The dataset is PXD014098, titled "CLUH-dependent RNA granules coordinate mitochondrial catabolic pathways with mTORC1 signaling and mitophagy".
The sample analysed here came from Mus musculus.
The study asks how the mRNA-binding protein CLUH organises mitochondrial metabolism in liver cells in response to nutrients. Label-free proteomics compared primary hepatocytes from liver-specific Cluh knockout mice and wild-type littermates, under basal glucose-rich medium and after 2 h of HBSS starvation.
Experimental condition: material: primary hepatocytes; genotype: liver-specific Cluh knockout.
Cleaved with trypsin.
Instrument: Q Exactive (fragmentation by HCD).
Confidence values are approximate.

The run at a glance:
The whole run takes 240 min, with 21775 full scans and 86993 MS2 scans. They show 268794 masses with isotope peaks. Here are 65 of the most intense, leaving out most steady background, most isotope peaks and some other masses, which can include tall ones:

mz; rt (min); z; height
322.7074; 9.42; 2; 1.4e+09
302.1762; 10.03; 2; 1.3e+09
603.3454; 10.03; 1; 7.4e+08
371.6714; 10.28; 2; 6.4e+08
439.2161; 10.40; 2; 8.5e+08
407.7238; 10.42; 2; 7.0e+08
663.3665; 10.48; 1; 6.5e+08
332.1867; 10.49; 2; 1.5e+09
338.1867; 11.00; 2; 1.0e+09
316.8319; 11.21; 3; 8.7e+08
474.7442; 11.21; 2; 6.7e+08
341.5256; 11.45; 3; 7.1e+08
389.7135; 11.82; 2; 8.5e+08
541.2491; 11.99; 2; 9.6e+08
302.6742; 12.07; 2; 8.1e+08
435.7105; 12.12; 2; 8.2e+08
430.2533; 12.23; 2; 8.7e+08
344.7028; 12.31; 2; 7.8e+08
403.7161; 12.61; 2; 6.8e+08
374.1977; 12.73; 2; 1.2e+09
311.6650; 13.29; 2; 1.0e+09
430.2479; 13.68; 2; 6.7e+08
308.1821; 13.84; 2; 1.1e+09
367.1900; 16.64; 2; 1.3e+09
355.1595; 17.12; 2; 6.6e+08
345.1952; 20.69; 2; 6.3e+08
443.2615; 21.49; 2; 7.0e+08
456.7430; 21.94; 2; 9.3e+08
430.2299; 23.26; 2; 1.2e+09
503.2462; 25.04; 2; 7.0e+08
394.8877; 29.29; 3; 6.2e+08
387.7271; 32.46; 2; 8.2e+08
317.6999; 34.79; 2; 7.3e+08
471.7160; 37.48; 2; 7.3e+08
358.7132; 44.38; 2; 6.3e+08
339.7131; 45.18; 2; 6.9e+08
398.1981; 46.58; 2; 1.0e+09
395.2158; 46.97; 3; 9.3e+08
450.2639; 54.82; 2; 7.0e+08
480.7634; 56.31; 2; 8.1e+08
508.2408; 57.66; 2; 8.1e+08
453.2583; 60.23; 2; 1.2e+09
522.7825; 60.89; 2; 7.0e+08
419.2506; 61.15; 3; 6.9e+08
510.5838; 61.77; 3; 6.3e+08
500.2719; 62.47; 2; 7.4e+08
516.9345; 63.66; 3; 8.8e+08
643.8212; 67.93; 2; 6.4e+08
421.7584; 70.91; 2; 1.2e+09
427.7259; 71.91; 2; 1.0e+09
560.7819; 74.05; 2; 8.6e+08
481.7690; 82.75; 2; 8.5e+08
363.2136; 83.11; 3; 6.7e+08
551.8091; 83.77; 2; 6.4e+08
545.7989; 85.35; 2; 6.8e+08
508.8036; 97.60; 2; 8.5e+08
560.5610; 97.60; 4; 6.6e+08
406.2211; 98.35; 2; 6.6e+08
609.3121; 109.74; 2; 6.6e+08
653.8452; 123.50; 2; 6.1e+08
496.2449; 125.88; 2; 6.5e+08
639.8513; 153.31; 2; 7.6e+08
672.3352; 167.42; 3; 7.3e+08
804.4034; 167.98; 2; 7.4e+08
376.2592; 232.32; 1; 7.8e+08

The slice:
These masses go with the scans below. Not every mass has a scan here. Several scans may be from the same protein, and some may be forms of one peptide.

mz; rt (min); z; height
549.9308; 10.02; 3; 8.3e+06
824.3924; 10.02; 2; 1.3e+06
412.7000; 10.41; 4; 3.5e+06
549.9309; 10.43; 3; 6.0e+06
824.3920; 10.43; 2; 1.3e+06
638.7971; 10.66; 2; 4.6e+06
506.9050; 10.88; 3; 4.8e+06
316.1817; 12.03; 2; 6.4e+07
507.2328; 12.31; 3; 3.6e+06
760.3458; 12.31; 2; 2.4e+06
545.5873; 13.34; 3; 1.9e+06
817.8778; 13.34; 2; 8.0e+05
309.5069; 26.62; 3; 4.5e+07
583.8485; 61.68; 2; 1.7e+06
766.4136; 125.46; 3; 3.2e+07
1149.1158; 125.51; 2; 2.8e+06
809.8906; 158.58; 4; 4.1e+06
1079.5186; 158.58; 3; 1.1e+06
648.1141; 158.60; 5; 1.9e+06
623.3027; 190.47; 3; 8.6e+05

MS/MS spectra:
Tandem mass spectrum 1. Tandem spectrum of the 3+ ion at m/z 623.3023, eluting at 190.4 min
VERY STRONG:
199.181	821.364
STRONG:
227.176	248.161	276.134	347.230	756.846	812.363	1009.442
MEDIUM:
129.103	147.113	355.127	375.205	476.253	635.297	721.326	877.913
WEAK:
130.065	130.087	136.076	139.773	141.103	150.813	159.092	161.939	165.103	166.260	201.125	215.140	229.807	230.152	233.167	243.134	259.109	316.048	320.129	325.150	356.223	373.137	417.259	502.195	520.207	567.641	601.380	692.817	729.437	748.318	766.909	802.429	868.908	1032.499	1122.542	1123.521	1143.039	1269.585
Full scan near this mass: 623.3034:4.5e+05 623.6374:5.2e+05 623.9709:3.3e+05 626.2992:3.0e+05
Sequence: not identified

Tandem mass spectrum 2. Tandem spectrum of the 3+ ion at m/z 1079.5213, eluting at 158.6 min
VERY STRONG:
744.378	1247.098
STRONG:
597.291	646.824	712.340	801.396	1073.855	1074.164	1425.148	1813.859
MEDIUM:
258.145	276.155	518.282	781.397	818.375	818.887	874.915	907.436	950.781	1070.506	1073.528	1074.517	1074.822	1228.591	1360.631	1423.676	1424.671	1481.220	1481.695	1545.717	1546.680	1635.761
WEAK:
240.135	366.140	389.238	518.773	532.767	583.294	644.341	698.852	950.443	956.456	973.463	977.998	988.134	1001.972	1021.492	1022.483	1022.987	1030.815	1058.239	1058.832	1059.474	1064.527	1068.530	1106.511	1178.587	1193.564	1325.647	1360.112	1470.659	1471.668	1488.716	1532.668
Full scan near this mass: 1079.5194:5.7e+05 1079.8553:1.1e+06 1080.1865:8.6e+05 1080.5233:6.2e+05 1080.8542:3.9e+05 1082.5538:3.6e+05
Sequence: GTISREHPWEVMPDLYFYRDPEEIEK (very high)
From: Small ribosomal subunit protein uS2 (Rpsa, P14206)
Annotated peaks: 1247.098 (b20 2+); 744.378 (y6); 646.824 (b11 2+); 597.291 (b10 2+); 1073.855 (p-NH3 3+); 801.396 (y12 2+); 1813.859 (y14); 712.340 (b12 2+); 1424.671 (b23 2+); 907.436 (y14 2+); 781.397 (b7); 1423.676 (b12); 1635.761 (b14); 1545.717 (b25 2+); 1481.220 (b24 2+); 1073.528 (p-H2O 3+); 276.155 (y2); 1228.591 (y19 2+); 258.145 (y2-H2O); 874.915 (b15 2+); 518.282 (y4); 818.375 (b14 2+); 1022.987 (y16 2+ iso1); 1360.112 (b22 2+); 389.238 (y3); 1488.716 (y11); 956.456 (b16 2+); 532.767 (b9 2+); 1064.527 (b9); 1193.564 (b10); 1471.668 (y11-NH3); 1325.647 (y10); 1178.587 (y9); 644.341 (b6); 1021.492 (b17-NH3 2+); 1022.483 (y16 2+)

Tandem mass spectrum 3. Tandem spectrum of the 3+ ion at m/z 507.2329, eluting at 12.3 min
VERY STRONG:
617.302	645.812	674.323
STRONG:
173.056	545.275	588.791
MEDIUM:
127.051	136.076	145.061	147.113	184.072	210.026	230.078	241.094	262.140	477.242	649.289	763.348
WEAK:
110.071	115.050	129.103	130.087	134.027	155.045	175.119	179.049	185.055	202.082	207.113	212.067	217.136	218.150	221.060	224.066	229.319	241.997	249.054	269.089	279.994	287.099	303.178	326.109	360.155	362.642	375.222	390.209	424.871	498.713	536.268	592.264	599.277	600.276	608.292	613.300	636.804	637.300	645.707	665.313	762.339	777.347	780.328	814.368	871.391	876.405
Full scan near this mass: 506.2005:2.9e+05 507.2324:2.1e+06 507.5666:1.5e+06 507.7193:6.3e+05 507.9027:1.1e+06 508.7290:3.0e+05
Sequence: GN[+0.9840]GGGSGRVGAGDSSGAR (high)
From: Very-long-chain (3R)-3-hydroxyacyl-CoA dehydratase 2 (Hacd2, Q9D3B1)
Annotated peaks: 645.812 (y15 2+); 674.323 (y16 2+); 617.302 (y14 2+); 173.056 (b2); 588.791 (y13 2+); 545.275 (y12 2+); 477.242 (y5); 230.078 (b3); 649.289 (y7); 145.061 (a2); 269.089 (b4-H2O); 390.209 (y4); 175.119 (y1); 777.347 (y9); 303.178 (y3); 637.300 (y15-NH3 2+); 608.292 (y14-H2O 2+); 665.313 (y16-H2O 2+); 202.082 (a3); 592.264 (y6); 115.050 (internal GG); 155.045 (b2-H2O); 212.067 (b3-H2O); 536.268 (y12-H2O 2+); 636.804 (y15-H2O 2+); 326.109 (b5-H2O); 287.099 (b4)

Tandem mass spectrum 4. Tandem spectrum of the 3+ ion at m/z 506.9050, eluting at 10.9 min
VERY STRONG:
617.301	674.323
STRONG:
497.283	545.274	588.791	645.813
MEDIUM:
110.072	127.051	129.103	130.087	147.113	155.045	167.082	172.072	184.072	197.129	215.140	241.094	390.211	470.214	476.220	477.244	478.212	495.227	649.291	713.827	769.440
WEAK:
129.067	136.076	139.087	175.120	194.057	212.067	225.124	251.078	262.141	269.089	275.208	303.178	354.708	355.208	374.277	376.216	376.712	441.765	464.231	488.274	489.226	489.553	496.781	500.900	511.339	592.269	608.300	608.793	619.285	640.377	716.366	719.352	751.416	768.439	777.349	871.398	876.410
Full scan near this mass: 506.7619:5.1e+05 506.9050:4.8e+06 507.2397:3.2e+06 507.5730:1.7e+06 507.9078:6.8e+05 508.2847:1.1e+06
Relative to scan 3, this peptide measures about 0.98 Da lighter. Shared peaks include scan 3's y6, y7, y9, y12 2+, y13 2+, y14 2+, y15 2+ and y16 2+. Moved by the same mass: that scan's b2 to 172.072.
Sequence: GNGGGSGRVGAGDSSGAR (very high)
From: Very-long-chain (3R)-3-hydroxyacyl-CoA dehydratase 2 (Hacd2, Q9D3B1)
Annotated peaks: 674.323 (y16 2+); 617.301 (y14 2+); 545.274 (y12 2+); 645.813 (y15 2+); 588.791 (y13 2+); 477.244 (y5); 172.072 (b2); 155.045 (b2-NH3); 649.291 (y7); 390.211 (y4); 269.089 (b4-NH3); 303.178 (y3); 777.349 (y9); 175.120 (y1); 129.067 (internal GA); 608.300 (y14-H2O 2+); 212.067 (b3-NH3); 592.269 (y6); 500.900 (p-H2O 3+); 876.410 (y10); 608.793 (y14-NH3 2+)

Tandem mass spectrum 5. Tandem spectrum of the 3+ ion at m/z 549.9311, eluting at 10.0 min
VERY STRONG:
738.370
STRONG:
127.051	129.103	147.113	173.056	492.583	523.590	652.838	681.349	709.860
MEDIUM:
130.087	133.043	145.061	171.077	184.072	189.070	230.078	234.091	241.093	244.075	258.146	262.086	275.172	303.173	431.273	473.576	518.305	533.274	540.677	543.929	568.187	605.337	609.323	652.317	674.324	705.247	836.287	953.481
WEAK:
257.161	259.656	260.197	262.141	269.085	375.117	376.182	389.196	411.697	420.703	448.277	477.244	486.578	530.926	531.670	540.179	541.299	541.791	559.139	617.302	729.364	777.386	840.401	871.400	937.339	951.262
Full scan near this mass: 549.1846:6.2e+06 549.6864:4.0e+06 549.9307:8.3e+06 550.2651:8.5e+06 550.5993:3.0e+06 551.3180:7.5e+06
Against scan 3, this peptide measures about 128.09 Da heavier. Recurring here: scan 3's b2 and b3. Moved by the same mass, divided by the ion's charge: that scan's y3 to 431.273 (y4 here), y4 to 518.305 (y5 here), y5 to 605.337 (y6 here), y7 to 777.386 (y8 here), y12 2+ to 609.323 (y13 2+ here).
Sequence: GN[+0.9840]GGGSGRVGAGDSSGARK (high)
From: Very-long-chain (3R)-3-hydroxyacyl-CoA dehydratase 2 (Hacd2, Q9D3B1)
Annotated peaks: 738.370 (y17 2+); 681.349 (y15 2+); 709.860 (y16 2+); 492.583 (y17 3+); 173.056 (b2); 147.113 (y1); 652.838 (y14 2+); 129.103 (y1-H2O); 609.323 (y13 2+); 130.087 (y1-NH3); 605.337 (y6); 145.061 (a2); 543.929 (p-H2O 3+); 518.305 (y5); 303.173 (y6 2+); 431.273 (y4); 473.576 (y16 3+); 230.078 (b3); 530.926 (y18 3+); 777.386 (y8); 871.400 (b11); 389.196 (y8 2+); 269.085 (b4-H2O); 729.364 (y17-H2O 2+); 259.656 (y5 2+)

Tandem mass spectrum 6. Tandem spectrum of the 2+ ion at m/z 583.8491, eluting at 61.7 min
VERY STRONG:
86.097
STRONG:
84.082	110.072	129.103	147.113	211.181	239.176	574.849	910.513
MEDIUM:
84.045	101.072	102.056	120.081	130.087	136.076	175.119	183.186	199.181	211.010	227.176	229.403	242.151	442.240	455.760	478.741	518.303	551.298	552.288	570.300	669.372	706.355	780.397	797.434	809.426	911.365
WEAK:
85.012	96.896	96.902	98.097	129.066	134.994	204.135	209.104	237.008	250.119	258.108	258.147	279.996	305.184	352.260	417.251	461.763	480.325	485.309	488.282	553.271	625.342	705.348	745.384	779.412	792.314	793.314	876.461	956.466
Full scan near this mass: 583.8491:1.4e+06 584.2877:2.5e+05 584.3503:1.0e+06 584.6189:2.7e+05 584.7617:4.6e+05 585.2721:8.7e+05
Sequence: not identified

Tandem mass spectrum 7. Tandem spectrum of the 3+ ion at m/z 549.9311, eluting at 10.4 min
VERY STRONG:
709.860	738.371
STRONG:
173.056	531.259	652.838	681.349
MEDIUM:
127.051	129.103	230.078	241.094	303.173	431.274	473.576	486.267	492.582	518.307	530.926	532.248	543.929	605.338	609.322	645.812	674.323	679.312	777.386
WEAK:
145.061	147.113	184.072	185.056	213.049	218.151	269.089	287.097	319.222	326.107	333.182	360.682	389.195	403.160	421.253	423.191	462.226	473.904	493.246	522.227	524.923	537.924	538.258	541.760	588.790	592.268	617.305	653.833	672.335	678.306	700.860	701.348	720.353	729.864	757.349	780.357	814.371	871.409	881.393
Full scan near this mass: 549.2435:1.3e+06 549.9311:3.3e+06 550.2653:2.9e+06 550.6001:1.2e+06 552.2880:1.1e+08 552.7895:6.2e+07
Same precursor as scan 5 and at about the same time. The peaks in common include scan 5's y13 2+, y14 2+, y15 2+, y16 2+, y16 3+, y17 2+, y17 3+ and y18 3+.
Sequence: GN[+0.9840]GGGSGRVGAGDSSGARK (high)
From: Very-long-chain (3R)-3-hydroxyacyl-CoA dehydratase 2 (Hacd2, Q9D3B1)
Annotated peaks: 738.371 (y17 2+); 709.860 (y16 2+); 681.349 (y15 2+); 173.056 (b2); 652.838 (y14 2+); 531.259 (y18 3+ iso1); 609.322 (y13 2+); 543.929 (p-H2O 3+); 530.926 (y18 3+); 605.338 (y6); 230.078 (b3); 492.582 (y17 3+); 303.173 (y6 2+); 518.307 (y5); 777.386 (y8); 431.274 (y4); 129.103 (y1-H2O); 473.576 (y16 3+); 147.113 (y1); 145.061 (a2); 871.409 (b11); 701.348 (y16-NH3 2+); 729.864 (y17-NH3 2+); 389.195 (y8 2+); 522.227 (b13 2+); 269.089 (b4-H2O); 700.860 (y16-H2O 2+); 326.107 (b5-H2O); 287.097 (b4); 360.682 (y7 2+); 213.049 (b3-NH3)

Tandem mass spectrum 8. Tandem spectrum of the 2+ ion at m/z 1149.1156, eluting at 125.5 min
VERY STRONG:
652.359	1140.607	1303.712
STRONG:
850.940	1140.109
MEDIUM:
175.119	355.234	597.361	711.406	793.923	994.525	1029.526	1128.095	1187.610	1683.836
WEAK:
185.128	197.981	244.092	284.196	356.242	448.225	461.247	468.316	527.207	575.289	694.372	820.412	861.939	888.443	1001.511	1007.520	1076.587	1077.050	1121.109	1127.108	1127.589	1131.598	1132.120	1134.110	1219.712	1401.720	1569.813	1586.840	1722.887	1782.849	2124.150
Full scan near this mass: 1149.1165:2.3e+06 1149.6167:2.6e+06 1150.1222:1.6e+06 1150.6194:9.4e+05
Sequence: AIVAIENPADVSVISSRNTGQR (high)
From: Small ribosomal subunit protein uS2 (Rpsa, P14206)
Annotated peaks: 652.359 (y12 2+); 1303.712 (y12); 1140.607 (p-NH3 2+); 850.940 (y16 2+); 1140.109 (p-H2O 2+); 994.525 (b10); 355.234 (b4); 793.923 (y15 2+); 597.361 (b6); 1187.610 (y11-NH3); 711.406 (b7); 175.119 (y1); 1683.836 (y16-NH3); 1569.813 (y15-NH3); 575.289 (y5); 1401.720 (y13-NH3); 468.316 (b5); 284.196 (b3); 461.247 (y4); 1001.511 (y9-NH3); 1007.520 (y19 2+); 1586.840 (y15); 694.372 (b7-NH3); 185.128 (b2); 244.092 (internal EN)

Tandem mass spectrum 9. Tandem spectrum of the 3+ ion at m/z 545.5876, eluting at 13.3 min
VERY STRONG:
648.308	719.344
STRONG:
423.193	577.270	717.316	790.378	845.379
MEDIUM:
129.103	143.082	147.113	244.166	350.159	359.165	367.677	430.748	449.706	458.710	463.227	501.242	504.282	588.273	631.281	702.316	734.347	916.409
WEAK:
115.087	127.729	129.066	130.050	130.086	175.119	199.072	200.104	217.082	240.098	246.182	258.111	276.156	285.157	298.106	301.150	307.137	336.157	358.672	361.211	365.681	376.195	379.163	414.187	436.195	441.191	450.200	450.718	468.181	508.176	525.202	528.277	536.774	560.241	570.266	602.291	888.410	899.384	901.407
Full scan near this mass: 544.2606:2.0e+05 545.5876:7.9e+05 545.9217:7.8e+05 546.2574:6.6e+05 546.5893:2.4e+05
Sequence: DSRAASEQAAANSNSR (very high)
From: Lipase maturation factor 2 (Lmf2, Q8C3X8)
Annotated peaks: 648.308 (y6); 719.344 (y7); 577.270 (y5); 717.316 (b7); 790.378 (y8); 845.379 (b8); 423.193 (b8 2+); 458.710 (b9 2+); 916.409 (b9); 501.242 (b5); 463.227 (y4); 631.281 (y6-NH3); 588.273 (b6); 359.165 (b3); 143.082 (internal AA); 350.159 (b7-H2O 2+); 702.316 (y7-NH3); 449.706 (b9-H2O 2+); 240.098 (internal EQ-H2O); 450.200 (b9-NH3 2+); 570.266 (b6-H2O); 899.384 (b9-NH3); 414.187 (b8-H2O 2+); 560.241 (y5-NH3); 376.195 (y3); 115.087 (internal AA-CO); 217.082 (internal SE); 199.072 (internal SE-H2O); 175.119 (y1); 450.718 (y9-H2O 2+); 200.104 (internal QA); 901.407 (y9-NH3); 258.111 (internal EQ)

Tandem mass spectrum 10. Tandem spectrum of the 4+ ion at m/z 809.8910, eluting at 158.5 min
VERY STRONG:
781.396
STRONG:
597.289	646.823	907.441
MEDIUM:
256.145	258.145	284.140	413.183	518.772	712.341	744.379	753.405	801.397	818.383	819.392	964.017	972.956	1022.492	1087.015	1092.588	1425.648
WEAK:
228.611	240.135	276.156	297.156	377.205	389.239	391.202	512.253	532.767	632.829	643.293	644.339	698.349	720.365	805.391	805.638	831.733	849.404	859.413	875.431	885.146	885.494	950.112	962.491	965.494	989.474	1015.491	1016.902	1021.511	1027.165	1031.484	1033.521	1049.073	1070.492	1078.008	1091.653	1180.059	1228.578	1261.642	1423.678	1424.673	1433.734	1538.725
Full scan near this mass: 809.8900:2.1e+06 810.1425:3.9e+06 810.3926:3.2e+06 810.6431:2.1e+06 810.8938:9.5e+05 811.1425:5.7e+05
Same neutral mass as scan 2, in a different charge state and at about the same time. Shared peaks include that scan's b23 2+, y2, y3, y6, y12 2+, y14 2+, y16 2+ and y19 2+.
Sequence: GTISREHPWEVMPDLYFYRDPEEIEK (very high)
From: Small ribosomal subunit protein uS2 (Rpsa, P14206)
Annotated peaks: 781.396 (b7); 907.441 (y14 2+); 597.289 (b10 2+); 646.823 (b11 2+); 744.379 (y6); 819.392 (y19 3+); 1022.492 (y16 2+); 801.397 (y12 2+); 1087.015 (y17 2+); 972.956 (y15 2+); 712.341 (b12 2+); 284.140 (internal PW); 413.183 (internal PWE); 753.405 (a7); 256.145 (internal PW-CO); 818.383 (b14 2+); 258.145 (y2-H2O); 532.767 (b9 2+); 512.253 (internal PWEV); 1180.059 (y18 2+); 276.156 (y2); 831.733 (b20 3+); 950.112 (b23 3+); 391.202 (b7 2+); 805.391 (p-H2O 4+); 1424.673 (b23 2+); 644.339 (b6); 389.239 (y3); 1228.578 (y19 2+); 805.638 (p-NH3 4+); 1423.678 (b12); 859.413 (y7); 643.293 (internal PWEVM); 1078.008 (y17-H2O 2+)

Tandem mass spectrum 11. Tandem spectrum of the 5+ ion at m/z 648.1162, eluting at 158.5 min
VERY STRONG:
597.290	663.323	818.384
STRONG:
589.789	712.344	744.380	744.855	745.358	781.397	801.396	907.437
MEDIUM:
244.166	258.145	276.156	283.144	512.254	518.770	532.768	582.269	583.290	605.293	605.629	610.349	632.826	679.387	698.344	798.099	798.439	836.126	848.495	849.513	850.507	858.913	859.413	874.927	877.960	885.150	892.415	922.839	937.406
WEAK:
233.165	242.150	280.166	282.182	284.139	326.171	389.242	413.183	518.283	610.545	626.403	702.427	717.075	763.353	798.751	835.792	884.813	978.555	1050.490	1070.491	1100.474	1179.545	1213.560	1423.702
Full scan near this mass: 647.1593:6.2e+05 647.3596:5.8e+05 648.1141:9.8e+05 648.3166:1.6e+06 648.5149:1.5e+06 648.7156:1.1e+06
Same neutral mass as scan 2, at another charge and at about the same time. The peaks in common include scan 2's b14 2+, b15 2+, y2, y3, y4, y6, y12 2+ and y14 2+.
Sequence: GTISREHPWEVMPDLYFYRDPEEIEK (very high)
From: Small ribosomal subunit protein uS2 (Rpsa, P14206)
Annotated peaks: 597.290 (b10 2+); 663.323 (y10 2+); 818.384 (b14 2+); 745.358 (y11 2+ iso1); 712.344 (b12 2+); 744.855 (y11 2+); 781.397 (b7); 907.437 (y14 2+); 589.789 (y9 2+); 744.380 (y6); 801.396 (y12 2+); 859.413 (y7); 605.629 (y14 3+ iso1); 874.927 (b15 2+); 858.913 (y13 2+); 605.293 (y14 3+); 258.145 (y2-H2O); 532.768 (b9 2+); 276.156 (y2); 244.166 (a3); 582.269 (internal FYRD); 512.254 (internal PWEV); 413.183 (internal PWE); 518.283 (y4); 389.242 (y3); 326.171 (internal PDL); 284.139 (internal PW)

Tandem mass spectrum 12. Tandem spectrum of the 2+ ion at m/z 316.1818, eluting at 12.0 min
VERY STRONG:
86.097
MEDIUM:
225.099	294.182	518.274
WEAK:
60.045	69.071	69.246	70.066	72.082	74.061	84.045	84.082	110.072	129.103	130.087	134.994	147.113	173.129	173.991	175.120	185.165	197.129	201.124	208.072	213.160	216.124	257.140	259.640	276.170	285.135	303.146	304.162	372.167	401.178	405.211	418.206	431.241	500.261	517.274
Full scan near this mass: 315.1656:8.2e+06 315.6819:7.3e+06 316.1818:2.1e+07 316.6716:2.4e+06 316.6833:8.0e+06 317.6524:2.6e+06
Sequence: unidentified

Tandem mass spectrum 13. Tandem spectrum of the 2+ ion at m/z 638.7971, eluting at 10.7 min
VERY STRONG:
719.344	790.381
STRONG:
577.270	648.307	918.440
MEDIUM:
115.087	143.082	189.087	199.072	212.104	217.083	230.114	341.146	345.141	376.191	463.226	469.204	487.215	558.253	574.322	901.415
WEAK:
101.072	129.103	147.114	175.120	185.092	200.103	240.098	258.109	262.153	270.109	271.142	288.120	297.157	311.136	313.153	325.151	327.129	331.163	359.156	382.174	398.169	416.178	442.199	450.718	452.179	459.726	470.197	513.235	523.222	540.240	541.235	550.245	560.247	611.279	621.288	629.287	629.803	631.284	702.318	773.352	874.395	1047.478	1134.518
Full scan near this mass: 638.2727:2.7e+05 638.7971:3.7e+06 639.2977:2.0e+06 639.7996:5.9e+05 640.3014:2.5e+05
Against scan 9, this peptide measures about 358.16 Da lighter. The peaks in common include that scan's y1, y3, y4, y5, y6, y7 and y8. Shifted by that mass: scan 9's b5 to 143.082 (b2 here), b6 to 230.114 (b3 here), b7 to 359.156 (b4 here), b8 to 487.215 (b5 here), b9 to 558.253 (b6 here).
Sequence: AASEQAAANSNSR (very high)
From: Lipase maturation factor 2 (Lmf2, Q8C3X8)
Annotated peaks: 719.344 (y7); 790.381 (y8); 648.307 (y6); 918.440 (y9); 577.270 (y5); 217.083 (internal SE); 143.082 (b2); 341.146 (b4-H2O); 345.141 (internal SEQ); 463.226 (y4); 230.114 (b3); 115.087 (a2); 189.087 (internal SE-CO); 199.072 (internal SE-H2O); 487.215 (b5); 212.104 (b3-H2O); 558.253 (b6); 376.191 (y3); 469.204 (b5-H2O); 359.156 (b4); 450.718 (y9-H2O 2+); 416.178 (internal ASEQ); 258.109 (internal EQ); 540.240 (b6-H2O); 327.129 (internal SEQ-H2O); 101.072 (imm. Q); 1047.478 (y10); 200.103 (internal QA); 1134.518 (y11); 702.318 (y7-NH3); 240.098 (internal EQ-H2O); 629.287 (b7); 773.352 (y8-NH3); 631.284 (y6-NH3); 270.109 (internal ASE-H2O); 262.153 (y2); 560.247 (y5-NH3); 175.120 (y1); 288.120 (internal ASE); 271.142 (internal QAA); 611.279 (b7-H2O); 331.163 (a4); 459.726 (y9 2+)

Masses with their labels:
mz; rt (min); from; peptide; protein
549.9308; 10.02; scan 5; GN[+0.9840]GGGSGRVGAGDSSGARK; Hacd2
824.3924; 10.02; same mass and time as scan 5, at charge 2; GN[+0.9840]GGGSGRVGAGDSSGARK; Hacd2
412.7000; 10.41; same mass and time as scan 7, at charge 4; GN[+0.9840]GGGSGRVGAGDSSGARK; Hacd2
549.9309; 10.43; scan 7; GN[+0.9840]GGGSGRVGAGDSSGARK; Hacd2
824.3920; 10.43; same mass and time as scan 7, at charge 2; GN[+0.9840]GGGSGRVGAGDSSGARK; Hacd2
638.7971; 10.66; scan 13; AASEQAAANSNSR; Lmf2
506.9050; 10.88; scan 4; GNGGGSGRVGAGDSSGAR; Hacd2
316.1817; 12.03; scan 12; unlabelled; -
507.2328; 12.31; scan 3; GN[+0.9840]GGGSGRVGAGDSSGAR; Hacd2
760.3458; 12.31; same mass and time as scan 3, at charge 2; GN[+0.9840]GGGSGRVGAGDSSGAR; Hacd2
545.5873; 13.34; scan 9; DSRAASEQAAANSNSR; Lmf2
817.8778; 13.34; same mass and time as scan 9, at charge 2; DSRAASEQAAANSNSR; Lmf2
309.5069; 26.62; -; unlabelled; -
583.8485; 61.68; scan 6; unlabelled; -
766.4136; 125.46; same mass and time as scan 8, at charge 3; AIVAIENPADVSVISSRNTGQR; Rpsa
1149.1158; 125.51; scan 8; AIVAIENPADVSVISSRNTGQR; Rpsa
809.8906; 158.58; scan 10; GTISREHPWEVMPDLYFYRDPEEIEK; Rpsa
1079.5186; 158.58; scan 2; GTISREHPWEVMPDLYFYRDPEEIEK; Rpsa
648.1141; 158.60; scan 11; GTISREHPWEVMPDLYFYRDPEEIEK; Rpsa
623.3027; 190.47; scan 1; unlabelled; -

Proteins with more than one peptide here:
- Scans 2, 8, 10 and 11: 2 peptides of Small ribosomal subunit protein uS2 (Rpsa, P14206). These scans cover residues 64-85 and 187-212 of its 295 residues.
- Scans 3, 4, 5 and 7: 2 peptides of Very-long-chain (3R)-3-hydroxyacyl-CoA dehydratase 2 (Hacd2, Q9D3B1). These scans cover residues 12-30 of its 254 residues.
- Scans 9 and 13: 2 peptides of Lipase maturation factor 2 (Lmf2, Q8C3X8). These scans cover residues 678-693 of its 702 residues.